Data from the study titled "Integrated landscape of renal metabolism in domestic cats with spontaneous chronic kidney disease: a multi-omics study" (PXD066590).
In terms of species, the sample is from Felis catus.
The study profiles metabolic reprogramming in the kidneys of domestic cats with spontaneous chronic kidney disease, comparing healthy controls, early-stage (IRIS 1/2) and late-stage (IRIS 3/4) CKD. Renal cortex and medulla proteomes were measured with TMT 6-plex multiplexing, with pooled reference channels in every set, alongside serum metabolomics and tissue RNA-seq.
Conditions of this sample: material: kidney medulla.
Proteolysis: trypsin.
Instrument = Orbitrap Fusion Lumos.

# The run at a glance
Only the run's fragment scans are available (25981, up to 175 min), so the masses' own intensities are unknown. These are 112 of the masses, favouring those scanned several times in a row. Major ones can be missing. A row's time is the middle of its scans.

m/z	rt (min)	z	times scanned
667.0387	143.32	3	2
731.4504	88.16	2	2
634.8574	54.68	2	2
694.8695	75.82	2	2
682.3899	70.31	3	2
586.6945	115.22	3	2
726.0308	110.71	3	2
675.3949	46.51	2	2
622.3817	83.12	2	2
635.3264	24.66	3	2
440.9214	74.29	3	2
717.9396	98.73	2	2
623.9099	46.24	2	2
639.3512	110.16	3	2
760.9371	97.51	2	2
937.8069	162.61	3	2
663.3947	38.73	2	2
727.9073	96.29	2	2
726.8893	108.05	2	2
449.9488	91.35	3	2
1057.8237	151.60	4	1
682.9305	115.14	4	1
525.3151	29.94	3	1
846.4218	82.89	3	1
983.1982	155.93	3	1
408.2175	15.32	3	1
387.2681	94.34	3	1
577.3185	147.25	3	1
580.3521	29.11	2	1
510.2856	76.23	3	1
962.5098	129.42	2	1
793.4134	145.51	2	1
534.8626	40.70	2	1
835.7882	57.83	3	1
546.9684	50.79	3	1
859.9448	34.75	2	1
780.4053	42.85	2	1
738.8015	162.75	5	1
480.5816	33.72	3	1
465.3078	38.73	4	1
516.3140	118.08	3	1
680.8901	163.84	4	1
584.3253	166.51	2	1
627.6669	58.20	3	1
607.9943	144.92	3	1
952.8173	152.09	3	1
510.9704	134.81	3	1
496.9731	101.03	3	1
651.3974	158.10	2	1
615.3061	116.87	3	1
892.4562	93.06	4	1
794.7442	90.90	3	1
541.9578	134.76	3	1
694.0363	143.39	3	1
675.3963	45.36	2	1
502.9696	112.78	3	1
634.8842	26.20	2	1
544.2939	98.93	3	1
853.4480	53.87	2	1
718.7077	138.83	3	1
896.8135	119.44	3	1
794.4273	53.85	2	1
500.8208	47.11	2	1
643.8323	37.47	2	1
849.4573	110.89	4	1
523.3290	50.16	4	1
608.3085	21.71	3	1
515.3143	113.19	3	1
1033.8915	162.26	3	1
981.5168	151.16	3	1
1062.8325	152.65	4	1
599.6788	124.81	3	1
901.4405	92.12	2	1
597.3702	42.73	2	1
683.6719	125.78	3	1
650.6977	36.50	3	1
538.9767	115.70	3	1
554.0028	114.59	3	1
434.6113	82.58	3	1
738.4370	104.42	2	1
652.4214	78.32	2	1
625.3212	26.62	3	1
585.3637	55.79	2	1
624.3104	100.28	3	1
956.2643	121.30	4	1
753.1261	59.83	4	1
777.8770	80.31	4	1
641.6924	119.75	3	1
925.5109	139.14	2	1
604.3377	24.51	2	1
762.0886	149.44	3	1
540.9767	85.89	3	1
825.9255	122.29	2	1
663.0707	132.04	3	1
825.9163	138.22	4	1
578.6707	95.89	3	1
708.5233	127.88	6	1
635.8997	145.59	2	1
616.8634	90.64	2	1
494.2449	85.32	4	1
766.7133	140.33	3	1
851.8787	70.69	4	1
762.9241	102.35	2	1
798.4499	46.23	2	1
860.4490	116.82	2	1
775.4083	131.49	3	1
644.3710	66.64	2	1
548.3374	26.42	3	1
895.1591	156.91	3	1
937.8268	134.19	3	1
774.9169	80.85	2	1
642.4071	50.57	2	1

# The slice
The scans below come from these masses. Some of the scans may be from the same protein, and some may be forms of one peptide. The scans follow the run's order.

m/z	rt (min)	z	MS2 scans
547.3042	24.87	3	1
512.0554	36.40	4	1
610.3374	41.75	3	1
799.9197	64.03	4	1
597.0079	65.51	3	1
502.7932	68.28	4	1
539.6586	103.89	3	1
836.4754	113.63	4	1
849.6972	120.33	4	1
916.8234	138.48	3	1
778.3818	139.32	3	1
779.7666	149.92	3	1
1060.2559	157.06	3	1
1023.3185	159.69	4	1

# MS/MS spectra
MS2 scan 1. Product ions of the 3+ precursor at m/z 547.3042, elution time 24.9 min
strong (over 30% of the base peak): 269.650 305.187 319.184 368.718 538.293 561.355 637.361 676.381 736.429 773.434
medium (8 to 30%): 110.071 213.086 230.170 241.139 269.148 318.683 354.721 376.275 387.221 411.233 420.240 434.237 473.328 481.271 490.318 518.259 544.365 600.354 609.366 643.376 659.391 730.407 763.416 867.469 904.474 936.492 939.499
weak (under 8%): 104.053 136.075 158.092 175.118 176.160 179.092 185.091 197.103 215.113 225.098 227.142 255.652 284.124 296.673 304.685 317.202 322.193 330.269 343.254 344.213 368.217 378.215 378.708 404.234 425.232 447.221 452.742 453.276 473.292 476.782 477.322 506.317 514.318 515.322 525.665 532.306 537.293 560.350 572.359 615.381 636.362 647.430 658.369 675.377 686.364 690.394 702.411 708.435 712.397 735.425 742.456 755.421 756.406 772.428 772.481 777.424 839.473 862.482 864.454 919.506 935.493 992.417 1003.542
Peptide: (+229.16)-NHGVVMPDANK(+229.16) [near certain]
Fragment assignments: 376.275: y(1) +K(+229.16), 490.318: y(2) +N, 561.355: y(3) +A, 676.381: y(4) +D, 773.434: y(5) +P, 387.221: y(5)++, 904.474: y(6) +M, 452.742: y(6)++, 1003.542: y(7) +V, 344.213: b(1) +(+229.16)-N, 481.271: b(2) +H, 241.139: b(2)++, 538.293: b(3) +G, 269.650: b(3)++, 637.361: b(4) +V, 319.184: b(4)++, 736.429: b(5) +V, 368.718: b(5)++, 867.469: b(6) +M, 434.237: b(6)++, 473.292: y(2)-NH3, 658.369: y(4)-H2O, 755.421: y(5)-H2O, 756.406: y(5)-NH3, 378.215: y(5)-H2O++, 378.708: y(5)-NH3++, 425.232: b(6)-H2O++, 453.276: a(2), 609.366: a(4), 708.435: a(5), 839.473: a(6), 185.091: int. PD-CO, 213.086: int. PD, 284.124: int. PDA, 104.053: imm M, 110.071: imm H, 230.170: whole tag

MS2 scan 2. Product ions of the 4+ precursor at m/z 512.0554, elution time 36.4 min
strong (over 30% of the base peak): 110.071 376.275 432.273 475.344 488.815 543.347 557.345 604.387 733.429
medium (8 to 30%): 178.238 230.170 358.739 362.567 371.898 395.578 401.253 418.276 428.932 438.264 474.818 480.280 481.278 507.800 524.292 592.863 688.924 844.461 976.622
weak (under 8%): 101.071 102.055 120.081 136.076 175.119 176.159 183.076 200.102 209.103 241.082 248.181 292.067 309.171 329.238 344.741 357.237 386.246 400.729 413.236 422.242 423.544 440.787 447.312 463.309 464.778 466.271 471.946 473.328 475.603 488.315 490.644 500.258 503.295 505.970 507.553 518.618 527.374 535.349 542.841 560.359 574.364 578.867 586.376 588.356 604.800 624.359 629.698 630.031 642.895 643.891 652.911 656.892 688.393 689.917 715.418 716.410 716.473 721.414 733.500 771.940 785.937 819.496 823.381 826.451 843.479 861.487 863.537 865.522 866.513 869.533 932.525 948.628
Peptide: (+229.16)-K(+229.16)EFLHAQEEVK(+229.16) [near certain]
Fragment assignments: 376.275: y(1) +K(+229.16), 475.344: y(2) +V, 604.387: y(3) +E, 733.429: y(4) +E, 861.487: y(5) +Q, 932.525: y(6) +A, 716.473: b(2) +(+229.16)-K(+229.16)E, 358.739: b(2)++, 863.537: b(3) +F, 432.273: b(3)++, 976.622: b(4) +L, 488.815: b(4)++, 557.345: b(5)++ +H, 371.898: b(5)+++, 592.863: b(6)++ +A, 395.578: b(6)+++, 656.892: b(7)++ +Q, 438.264: b(7)+++, 721.414: b(8)++ +E, 481.278: b(8)+++, 785.937: b(9)++ +E, 524.292: b(9)+++, 586.376: y(3)-H2O, 715.418: y(4)-H2O, 843.479: y(5)-H2O, 844.461: y(5)-NH3, 422.242: y(5)-H2O++, 948.628: a(4), 507.553: p-H2O++++, 507.800: p-NH3++++, 200.102: int. AQ, 209.103: int. HA, 101.071: imm Q, 102.055: imm E, 110.071: imm H, 120.081: imm F, 230.170: whole tag

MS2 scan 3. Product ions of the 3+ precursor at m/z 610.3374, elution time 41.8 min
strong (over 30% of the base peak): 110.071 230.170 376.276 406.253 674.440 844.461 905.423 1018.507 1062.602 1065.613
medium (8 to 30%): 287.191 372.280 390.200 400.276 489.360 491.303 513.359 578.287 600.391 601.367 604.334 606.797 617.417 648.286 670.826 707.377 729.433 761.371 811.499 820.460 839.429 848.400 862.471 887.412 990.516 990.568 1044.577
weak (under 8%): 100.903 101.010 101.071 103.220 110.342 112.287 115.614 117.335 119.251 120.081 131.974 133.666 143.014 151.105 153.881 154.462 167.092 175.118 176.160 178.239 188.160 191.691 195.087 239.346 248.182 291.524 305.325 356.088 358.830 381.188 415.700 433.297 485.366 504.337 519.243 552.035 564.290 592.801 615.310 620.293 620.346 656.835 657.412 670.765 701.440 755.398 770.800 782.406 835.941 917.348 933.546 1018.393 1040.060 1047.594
Peptide: (+229.16)-C(+57.02)EELSGLHGQLK(+229.16) [near certain]
Fragment assignments: 376.276: y(1) +K(+229.16), 489.360: y(2) +L, 617.417: y(3) +Q, 674.440: y(4) +G, 811.499: y(5) +H, 406.253: y(5)++, 491.303: y(7)++ +GL, 390.200: b(1) +(+229.16)-C(+57.02), 519.243: b(2) +E, 648.286: b(3) +E, 761.371: b(4) +L, 848.400: b(5) +S, 905.423: b(6) +G, 1018.507: b(7) +L, 578.287: b(8)++ +H, 606.797: b(9)++ +G, 670.826: b(10)++ +Q, 600.391: y(3)-NH3, 657.412: y(4)-NH3, 887.412: b(6)-H2O, 620.293: a(3), 990.516: a(7), 604.334: p-H2O+++, 167.092: int. HG-CO, 195.087: int. HG, 101.071: imm Q, 110.071: imm H, 230.170: whole tag

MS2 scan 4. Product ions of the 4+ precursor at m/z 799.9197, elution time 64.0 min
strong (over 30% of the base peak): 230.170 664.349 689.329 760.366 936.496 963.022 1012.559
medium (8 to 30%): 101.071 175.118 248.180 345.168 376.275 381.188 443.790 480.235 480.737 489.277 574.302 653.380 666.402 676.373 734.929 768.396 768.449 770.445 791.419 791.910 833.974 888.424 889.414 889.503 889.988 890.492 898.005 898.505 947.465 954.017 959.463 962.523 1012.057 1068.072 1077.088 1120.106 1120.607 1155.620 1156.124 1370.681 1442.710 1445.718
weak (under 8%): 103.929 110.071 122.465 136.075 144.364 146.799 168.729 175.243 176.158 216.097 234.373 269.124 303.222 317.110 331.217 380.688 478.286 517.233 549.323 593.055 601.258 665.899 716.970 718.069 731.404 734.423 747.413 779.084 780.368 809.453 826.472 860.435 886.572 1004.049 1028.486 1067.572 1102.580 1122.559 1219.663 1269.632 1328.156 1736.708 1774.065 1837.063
Peptide: (+229.16)-DTQDAQASQVEQQAHLK(+229.16)ELESQVR [near certain]
Fragment assignments: 175.118: y(1) +R, 489.277: y(4) +SQV, 731.404: y(6) +LE, 665.899: y(9)++ +LK(+229.16)E, 734.423: y(10)++ +H, 833.974: y(12)++ +QA, 898.005: y(13)++ +Q, 962.523: y(14)++ +E, 1012.057: y(15)++ +V, 574.302: b(3) +(+229.16)-DTQ, 689.329: b(4) +D, 760.366: b(5) +A, 888.424: b(6) +Q, 959.463: b(7) +A, 954.017: y(14)-NH3++, 1067.572: y(16)-NH3++, 1028.486: b(8)-H2O, 860.435: a(6), 101.071: imm Q, 110.071: imm H, 230.170: whole tag, 666.402: y(9)++ M+1, 1068.072: y(16)-NH3++ M+1

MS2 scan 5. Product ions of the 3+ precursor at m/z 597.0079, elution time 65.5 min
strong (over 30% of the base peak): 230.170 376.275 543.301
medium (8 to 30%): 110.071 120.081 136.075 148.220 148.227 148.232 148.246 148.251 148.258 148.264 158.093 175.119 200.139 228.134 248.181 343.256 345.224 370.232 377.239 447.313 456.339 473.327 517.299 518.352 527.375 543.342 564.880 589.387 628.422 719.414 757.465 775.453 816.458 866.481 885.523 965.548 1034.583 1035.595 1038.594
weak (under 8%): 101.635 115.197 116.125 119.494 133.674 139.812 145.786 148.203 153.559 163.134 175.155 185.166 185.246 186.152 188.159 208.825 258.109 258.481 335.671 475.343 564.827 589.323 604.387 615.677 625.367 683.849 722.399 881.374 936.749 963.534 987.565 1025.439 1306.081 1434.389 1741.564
Peptide: (+229.16)-LLATEQEDAAAAK(+229.16) [near certain]
Fragment assignments: 376.275: y(1) +K(+229.16), 447.313: y(2) +A, 518.352: y(3) +A, 589.387: y(4) +A, 775.453: y(6) +DA, 343.256: b(1) +(+229.16)-L, 456.339: b(2) +L, 527.375: b(3) +A, 628.422: b(4) +T, 757.465: b(5) +E, 885.523: b(6) +Q, 258.109: int. DAA, 230.170: whole tag

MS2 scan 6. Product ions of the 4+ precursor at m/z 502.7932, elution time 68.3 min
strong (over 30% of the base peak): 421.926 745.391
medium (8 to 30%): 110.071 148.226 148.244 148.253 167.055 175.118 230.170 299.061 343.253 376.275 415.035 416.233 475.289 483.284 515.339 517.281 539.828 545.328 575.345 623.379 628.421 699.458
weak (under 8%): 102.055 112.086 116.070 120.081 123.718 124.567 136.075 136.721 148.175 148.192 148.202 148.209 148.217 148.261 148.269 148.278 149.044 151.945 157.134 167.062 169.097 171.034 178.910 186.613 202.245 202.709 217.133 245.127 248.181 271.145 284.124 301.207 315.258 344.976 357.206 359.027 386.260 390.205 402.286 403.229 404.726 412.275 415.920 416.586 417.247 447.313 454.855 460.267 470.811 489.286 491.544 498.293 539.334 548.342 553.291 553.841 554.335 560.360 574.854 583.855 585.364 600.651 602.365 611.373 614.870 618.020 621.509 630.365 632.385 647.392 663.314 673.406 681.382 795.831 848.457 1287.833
Peptide: (+229.16)-ADTLDPALLRPGRLDR [near certain]
Fragment assignments: 175.118: y(1) +R, 403.229: y(3) +LD, 357.206: y(6)++ +PGR, 548.342: y(9)++ +LLR, 583.855: y(10)++ +A, 632.385: y(11)++ +P, 421.926: y(11)+++, 460.267: y(12)+++ +D, 301.207: b(1) +(+229.16)-A, 416.233: b(2) +D, 517.281: b(3) +T, 630.365: b(4) +L, 745.391: b(5) +D, 483.284: y(8)-NH3++, 539.334: y(9)-H2O++, 539.828: y(9)-NH3++, 574.854: y(10)-H2O++, 575.345: y(10)-NH3++, 623.379: y(11)-H2O++, 681.382: y(12)-NH3++, 489.286: a(3), 498.293: p-H2O++++, 169.097: int. PA, 284.124: int. DPA, 112.086: imm R-NH3, 230.170: whole tag

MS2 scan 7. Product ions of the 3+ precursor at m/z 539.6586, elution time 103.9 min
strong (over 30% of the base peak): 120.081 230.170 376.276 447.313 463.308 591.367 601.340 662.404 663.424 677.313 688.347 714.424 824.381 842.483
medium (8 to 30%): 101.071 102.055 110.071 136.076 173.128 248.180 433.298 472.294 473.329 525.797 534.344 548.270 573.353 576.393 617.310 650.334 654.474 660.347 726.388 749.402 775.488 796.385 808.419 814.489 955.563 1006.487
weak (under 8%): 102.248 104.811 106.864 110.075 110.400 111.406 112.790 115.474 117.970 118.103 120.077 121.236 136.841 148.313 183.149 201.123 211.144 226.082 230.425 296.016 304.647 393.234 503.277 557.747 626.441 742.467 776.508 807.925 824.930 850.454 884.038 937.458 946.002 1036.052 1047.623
Peptide: (+229.16)-LEELQLAGSAK(+229.16) [near certain]
Fragment assignments: 376.276: y(1) +K(+229.16), 447.313: y(2) +A, 534.344: y(3) +S, 591.367: y(4) +G, 662.404: y(5) +A, 775.488: y(6) +L, 472.294: b(2) +(+229.16)-LE, 601.340: b(3) +E, 714.424: b(4) +L, 842.483: b(5) +Q, 955.563: b(6) +L, 573.353: y(4)-H2O, 814.489: a(5), 101.071: imm Q, 102.055: imm E, 230.170: whole tag

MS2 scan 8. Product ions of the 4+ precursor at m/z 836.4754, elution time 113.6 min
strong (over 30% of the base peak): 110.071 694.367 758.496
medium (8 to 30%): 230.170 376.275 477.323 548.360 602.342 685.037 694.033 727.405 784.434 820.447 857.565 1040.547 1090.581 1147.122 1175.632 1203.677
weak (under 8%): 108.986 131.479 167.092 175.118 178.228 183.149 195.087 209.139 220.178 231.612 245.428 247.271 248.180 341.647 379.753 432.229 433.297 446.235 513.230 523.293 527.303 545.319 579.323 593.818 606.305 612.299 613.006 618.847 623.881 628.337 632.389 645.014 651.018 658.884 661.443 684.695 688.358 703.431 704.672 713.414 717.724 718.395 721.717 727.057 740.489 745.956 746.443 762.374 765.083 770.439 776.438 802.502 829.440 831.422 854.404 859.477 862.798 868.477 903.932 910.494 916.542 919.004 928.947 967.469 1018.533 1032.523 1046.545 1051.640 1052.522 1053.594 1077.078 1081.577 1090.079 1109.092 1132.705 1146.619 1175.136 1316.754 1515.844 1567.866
Peptide: (+229.16)-SDK(+229.16)WIDIHNPATNEVIGHVPLATK(+229.16) [near certain]
Fragment assignments: 376.275: y(1) +K(+229.16), 477.323: y(2) +T, 548.360: y(3) +A, 661.443: y(4) +L, 758.496: y(5) +P, 379.753: y(5)++, 857.565: y(6) +V, 1051.640: y(8) +GH, 432.229: b(2) +(+229.16)-SD, 1203.677: b(6), 602.342: b(6)++, 1316.754: b(7) +I, 658.884: b(7)++, 1567.866: b(9) +HN, 784.434: b(9)++, 523.293: b(9)+++, 868.477: b(11)++ +PA, 579.323: b(11)+++, 919.004: b(12)++ +T, 613.006: b(12)+++, 651.018: b(13)+++ +N, 1040.547: b(14)++ +E, 694.033: b(14)+++, 1090.079: b(15)++ +V, 727.057: b(15)+++, 1146.619: b(16)++ +I, 1175.136: b(17)++ +G, 829.440: b(18)+++ +H, 740.489: y(5)-H2O, 859.477: b(11)-H2O++, 910.494: b(12)-NH3++, 1081.577: b(15)-NH3++, 167.092: int. GH-CO, 195.087: int. GH, 513.230: int. PATNE, 612.299: int. PATNEV, 110.071: imm H, 230.170: whole tag, 694.367: b(14)+++ M+1, 1147.122: b(16)++ M+1

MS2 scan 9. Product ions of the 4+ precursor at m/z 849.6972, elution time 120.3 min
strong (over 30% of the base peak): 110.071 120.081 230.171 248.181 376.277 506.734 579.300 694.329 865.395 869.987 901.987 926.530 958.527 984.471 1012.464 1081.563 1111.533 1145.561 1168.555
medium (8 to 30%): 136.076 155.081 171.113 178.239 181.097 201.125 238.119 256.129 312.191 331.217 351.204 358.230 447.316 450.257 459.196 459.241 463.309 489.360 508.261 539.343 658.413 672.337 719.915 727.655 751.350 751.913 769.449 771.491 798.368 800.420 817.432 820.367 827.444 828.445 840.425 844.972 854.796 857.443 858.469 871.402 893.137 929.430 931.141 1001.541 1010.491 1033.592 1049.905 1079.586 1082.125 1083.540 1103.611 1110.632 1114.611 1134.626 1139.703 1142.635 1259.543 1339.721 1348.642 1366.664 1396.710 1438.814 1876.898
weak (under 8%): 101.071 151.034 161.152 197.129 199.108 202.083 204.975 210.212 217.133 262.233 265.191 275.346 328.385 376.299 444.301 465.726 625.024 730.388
Peptide: (+229.16)-GYEN(+0.98)GNFVGPTIISNVK(+229.16)PTM(+15.99)TC(+57.02)YK(+229.16) with an M+1 precursor [very likely]
Fragment assignments: 376.277: y(1) +K(+229.16), 539.343: y(2) +Y, 800.420: y(4) +TC(+57.02), 1145.561: y(7) +PTM(+15.99), 751.913: y(8)++ +K(+229.16), 858.469: y(10)++ +NV, 901.987: y(11)++ +S, 958.527: y(12)++ +I, 1142.635: y(16)++, 450.257: b(2) +(+229.16)-GY, 579.300: b(3) +E, 694.329: b(4) +N(+0.98), 751.350: b(5) +G, 865.395: b(6) +N, 1012.464: b(7) +F, 1111.533: b(8) +V, 1168.555: b(9) +G, 1366.664: b(11) +PT, 1081.563: y(7)-CH4SO, 1438.814: y(8)-CH4SO, 719.915: y(8)-CH4SO++, 869.987: y(11)-CH4SO++, 926.530: y(12)-CH4SO++, 1110.632: y(16)-CH4SO++, 1348.642: b(11)-H2O, 1339.721: b(21)-H2O++, 984.471: a(7), 1083.540: a(8), 155.081: int. GP, 171.113: int. PT-CO, 181.097: int. PT-H2O, 199.108: int. PT, 201.125: int. IS, 202.083: int. SN, 238.119: int. GPT-H2O, 256.129: int. GPT, 312.191: int. PTI, 658.413: int. SNVK(+229.16), 120.081: imm F, 136.076: imm Y, 230.171: whole tag

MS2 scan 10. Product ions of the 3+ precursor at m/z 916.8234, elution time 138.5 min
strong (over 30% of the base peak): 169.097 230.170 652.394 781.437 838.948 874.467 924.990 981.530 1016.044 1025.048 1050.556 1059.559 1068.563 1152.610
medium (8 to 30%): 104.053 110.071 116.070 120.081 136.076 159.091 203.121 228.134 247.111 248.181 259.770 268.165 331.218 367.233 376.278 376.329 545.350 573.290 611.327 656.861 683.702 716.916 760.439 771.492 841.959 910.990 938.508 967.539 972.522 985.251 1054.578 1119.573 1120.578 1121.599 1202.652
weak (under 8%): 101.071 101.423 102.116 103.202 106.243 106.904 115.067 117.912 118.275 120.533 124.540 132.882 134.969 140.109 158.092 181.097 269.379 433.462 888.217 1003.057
Peptide: (+229.16)-TITSQWK(+229.16)EEDATLSSPAVVMP [near certain]
Fragment assignments: 116.070: y(1) +P, 247.111: y(2) +M, 331.218: b(1) +(+229.16)-T, 545.350: b(3) +IT, 760.439: b(5) +SQ, 652.394: b(7)++ +WK(+229.16), 716.916: b(8)++ +E, 781.437: b(9)++ +E, 838.948: b(10)++ +D, 874.467: b(11)++ +A, 924.990: b(12)++ +T, 981.530: b(13)++ +L, 1025.048: b(14)++ +S, 1068.563: b(15)++ +S, 1152.610: b(17)++ +PA, 972.522: b(13)-H2O++, 1016.044: b(14)-H2O++, 1059.559: b(15)-H2O++, 169.097: int. PA, 268.165: int. PAV, 367.233: int. PAVV, 101.071: imm Q, 104.053: imm M, 159.091: imm W, 230.170: whole tag

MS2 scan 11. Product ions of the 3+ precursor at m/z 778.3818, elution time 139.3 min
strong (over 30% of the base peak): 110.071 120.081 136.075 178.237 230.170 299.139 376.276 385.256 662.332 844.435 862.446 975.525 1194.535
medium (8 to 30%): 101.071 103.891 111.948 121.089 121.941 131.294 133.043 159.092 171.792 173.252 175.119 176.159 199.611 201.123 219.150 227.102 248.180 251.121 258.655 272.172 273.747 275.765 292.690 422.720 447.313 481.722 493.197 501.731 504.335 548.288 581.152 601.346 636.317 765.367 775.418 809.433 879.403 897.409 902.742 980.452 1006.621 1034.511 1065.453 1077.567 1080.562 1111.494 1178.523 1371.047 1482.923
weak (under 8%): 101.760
Peptide: (+229.16)-SSSGNISLYC(+57.02)C(+57.02)NLFDLPR with an M+1 precursor [near certain]
Fragment assignments: 175.119: y(1) +R, 272.172: y(2) +P, 385.256: y(3) +L, 1034.511: y(8), 1194.535: y(9) +C(+57.02), 548.288: b(4), 662.332: b(5) +N, 775.418: b(6) +I, 862.446: b(7) +S, 975.525: b(8) +L, 844.435: b(7)-H2O, 120.081: imm F, 133.043: imm C(cam), 136.075: imm Y, 230.170: whole tag

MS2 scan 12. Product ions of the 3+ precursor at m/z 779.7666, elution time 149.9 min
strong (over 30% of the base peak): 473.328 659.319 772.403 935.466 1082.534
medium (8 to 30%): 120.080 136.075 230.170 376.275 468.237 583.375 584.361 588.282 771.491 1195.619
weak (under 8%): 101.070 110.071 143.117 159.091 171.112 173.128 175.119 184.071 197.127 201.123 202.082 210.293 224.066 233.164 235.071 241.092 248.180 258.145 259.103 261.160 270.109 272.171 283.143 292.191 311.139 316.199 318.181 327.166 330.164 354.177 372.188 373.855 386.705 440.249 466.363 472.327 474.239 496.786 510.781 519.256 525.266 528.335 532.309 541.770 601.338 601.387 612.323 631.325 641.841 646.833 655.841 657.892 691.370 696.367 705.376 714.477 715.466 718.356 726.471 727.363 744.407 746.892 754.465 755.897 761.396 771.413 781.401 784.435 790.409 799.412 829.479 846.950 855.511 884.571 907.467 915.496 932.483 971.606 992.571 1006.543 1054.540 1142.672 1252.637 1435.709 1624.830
Peptide: (+229.16)-DENAIYFLGNSLGLQPK(+229.16) [near certain]
Fragment assignments: 376.275: y(1) +K(+229.16), 473.328: y(2) +P, 601.387: y(3) +Q, 714.477: y(4) +L, 771.491: y(5) +G, 884.571: y(6) +L, 971.606: y(7) +S, 1142.672: y(9) +GN, 474.239: b(2) +(+229.16)-DE, 588.282: b(3) +N, 659.319: b(4) +A, 772.403: b(5) +I, 935.466: b(6) +Y, 1082.534: b(7) +F, 1195.619: b(8) +L, 1252.637: b(9) +G, 583.375: y(3)-H2O, 584.361: y(3)-NH3, 754.465: y(5)-NH3, 1435.709: b(11)-H2O, 631.325: a(4), 744.407: a(5), 907.467: a(6), 1054.540: a(7), 143.117: int. LG-CO, 171.112: int. LG, 173.128: int. SL-CO, 184.071: int. NS-H2O, 201.123: int. SL, 202.082: int. NS, 233.164: int. FL-CO, 241.092: int. GNS-H2O, 258.145: int. SLG, 259.103: int. GNS, 261.160: int. FL, 283.143: int. YF-CO, 311.139: int. YF, 318.181: int. FLG, 372.188: int. LGNS, 101.070: imm Q, 120.080: imm F, 136.075: imm Y, 230.170: whole tag

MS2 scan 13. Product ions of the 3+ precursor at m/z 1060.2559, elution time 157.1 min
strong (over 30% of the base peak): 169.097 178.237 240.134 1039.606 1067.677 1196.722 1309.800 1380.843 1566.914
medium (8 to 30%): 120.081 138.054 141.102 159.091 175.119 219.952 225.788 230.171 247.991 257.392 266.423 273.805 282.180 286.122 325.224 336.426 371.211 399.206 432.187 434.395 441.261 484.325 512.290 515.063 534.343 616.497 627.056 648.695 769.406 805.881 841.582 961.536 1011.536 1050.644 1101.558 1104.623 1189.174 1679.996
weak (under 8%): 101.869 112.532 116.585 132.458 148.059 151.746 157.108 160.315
Peptide: APALGGSFTGLEPMGLLWALEPEK(+229.16)PLVR [very likely]
Fragment assignments: 175.119: y(1) +R, 484.325: y(4) +PLV, 841.582: y(5) +K(+229.16), 1067.677: y(7) +PE, 534.343: y(7)++, 1196.722: y(8) +E, 1309.800: y(9) +L, 1380.843: y(10) +A, 1566.914: y(11) +W, 1679.996: y(12) +L, 1039.606: y(16)++, 1189.174: y(19)++ +GLE, 169.097: b(2) +AP, 240.134: b(3) +A, 1101.558: b(12), 157.108: y(1)-H2O, 1050.644: y(7)-NH3, 141.102: a(2), 282.180: int. PAL, 286.122: int. PMG, 371.211: int. LWA, 399.206: int. PMGL, 512.290: int. PMGLL, 120.081: imm F, 159.091: imm W, 230.171: whole tag

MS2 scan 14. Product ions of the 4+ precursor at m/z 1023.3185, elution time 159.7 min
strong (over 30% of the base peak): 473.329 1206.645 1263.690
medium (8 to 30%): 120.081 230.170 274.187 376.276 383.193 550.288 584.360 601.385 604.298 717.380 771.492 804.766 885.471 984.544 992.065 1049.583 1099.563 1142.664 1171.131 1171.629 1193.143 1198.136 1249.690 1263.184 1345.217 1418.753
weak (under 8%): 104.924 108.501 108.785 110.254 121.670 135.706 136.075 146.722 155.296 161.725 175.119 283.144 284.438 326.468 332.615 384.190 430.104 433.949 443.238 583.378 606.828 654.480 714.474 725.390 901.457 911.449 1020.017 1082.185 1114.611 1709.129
Against scan 12, this peptide measures about 1752.97 Da heavier. Shared peaks include that scan's y(1), y(2), y(3), y(4), y(5) and y(9).
Peptide: (+229.16)-MQDLPAVDLSLVNK(+229.16)DENAIYFLGNSLGLQPK(+229.16) [near certain]
Fragment assignments: 376.276: y(1) +K(+229.16), 473.329: y(2) +P, 601.385: y(3) +Q, 714.474: y(4) +L, 771.492: y(5) +G, 1142.664: y(9), 604.298: b(3) +(+229.16)-MQD, 717.380: b(4) +L, 885.471: b(6) +PA, 984.544: b(7) +V, 1099.563: b(8) +D, 992.065: b(14)++, 1049.583: b(15)++ +D, 1171.131: b(17)++ +EN, 1206.645: b(18)++ +A, 1263.184: b(19)++ +I, 583.378: y(3)-H2O, 584.360: y(3)-NH3, 1198.136: b(18)-NH3++, 383.193: int. PAVD, 120.081: imm F, 136.075: imm Y, 230.170: whole tag, 1171.629: b(17)++ M+1, 1263.690: b(19)++ M+1

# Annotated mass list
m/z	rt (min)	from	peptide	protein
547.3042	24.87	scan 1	(+229.16)-NHGVVMPDANK(+229.16)	ALDH6A1
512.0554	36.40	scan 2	(+229.16)-K(+229.16)EFLHAQEEVK(+229.16)	PSMC4
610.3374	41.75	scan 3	(+229.16)-C(+57.02)EELSGLHGQLK(+229.16)	RRBP1
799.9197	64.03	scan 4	(+229.16)-DTQDAQASQVEQQAHLK(+229.16)ELESQVR	RRBP1
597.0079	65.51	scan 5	(+229.16)-LLATEQEDAAAAK(+229.16)	RRBP1
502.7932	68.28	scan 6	(+229.16)-ADTLDPALLRPGRLDR	PSMC4
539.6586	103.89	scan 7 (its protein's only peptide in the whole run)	(+229.16)-LEELQLAGSAK(+229.16)	MTM1 (rests on one peptide)
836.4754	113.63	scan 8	(+229.16)-SDK(+229.16)WIDIHNPATNEVIGHVPLATK(+229.16)	ALDH6A1
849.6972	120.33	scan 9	(+229.16)-GYEN(+0.98)GNFVGPTIISNVK(+229.16)PTM(+15.99)TC(+57.02)YK(+229.16) with an M+1 precursor	ALDH6A1
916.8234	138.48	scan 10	(+229.16)-TITSQWK(+229.16)EEDATLSSPAVVMP	ALDH6A1
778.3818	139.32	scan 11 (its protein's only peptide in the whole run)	(+229.16)-SSSGNISLYC(+57.02)C(+57.02)NLFDLPR with an M+1 precursor	TPMT (rests on one peptide)
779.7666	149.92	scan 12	(+229.16)-DENAIYFLGNSLGLQPK(+229.16)	KYNU
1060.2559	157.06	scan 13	APALGGSFTGLEPMGLLWALEPEK(+229.16)PLVR	Acyl-CoA thioesterase 2 (A0ABI8A1C5)
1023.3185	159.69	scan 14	(+229.16)-MQDLPAVDLSLVNK(+229.16)DENAIYFLGNSLGLQPK(+229.16)	KYNU

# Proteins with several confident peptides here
- Scans 1, 8, 9 and 10: 4 peptides of methylmalonate-semialdehyde dehydrogenase (CoA acylating) (ALDH6A1, A0ABI8AAA9). These scans cover residues 88-111, 323-333, 427-450 and 546-566 of its 570 residues.
- Scans 2 and 6: 2 peptides of AAA+ ATPase domain-containing protein (PSMC4, A0ABI8AID0). These scans cover residues 70-80 and 346-361 of its 450 residues.
- Scans 3, 4 and 5: 3 peptides of Ribosome receptor lysine/proline rich domain-containing protein (RRBP1, A0ABI7VW46). These scans cover residues 775-787, 1000-1011 and 1038-1061 of its 1474 residues.
- Scans 12 and 14: 2 peptides of Kynureninase (KYNU, A0ABI7Z8M7). These scans cover residues 51-81 of its 473 residues.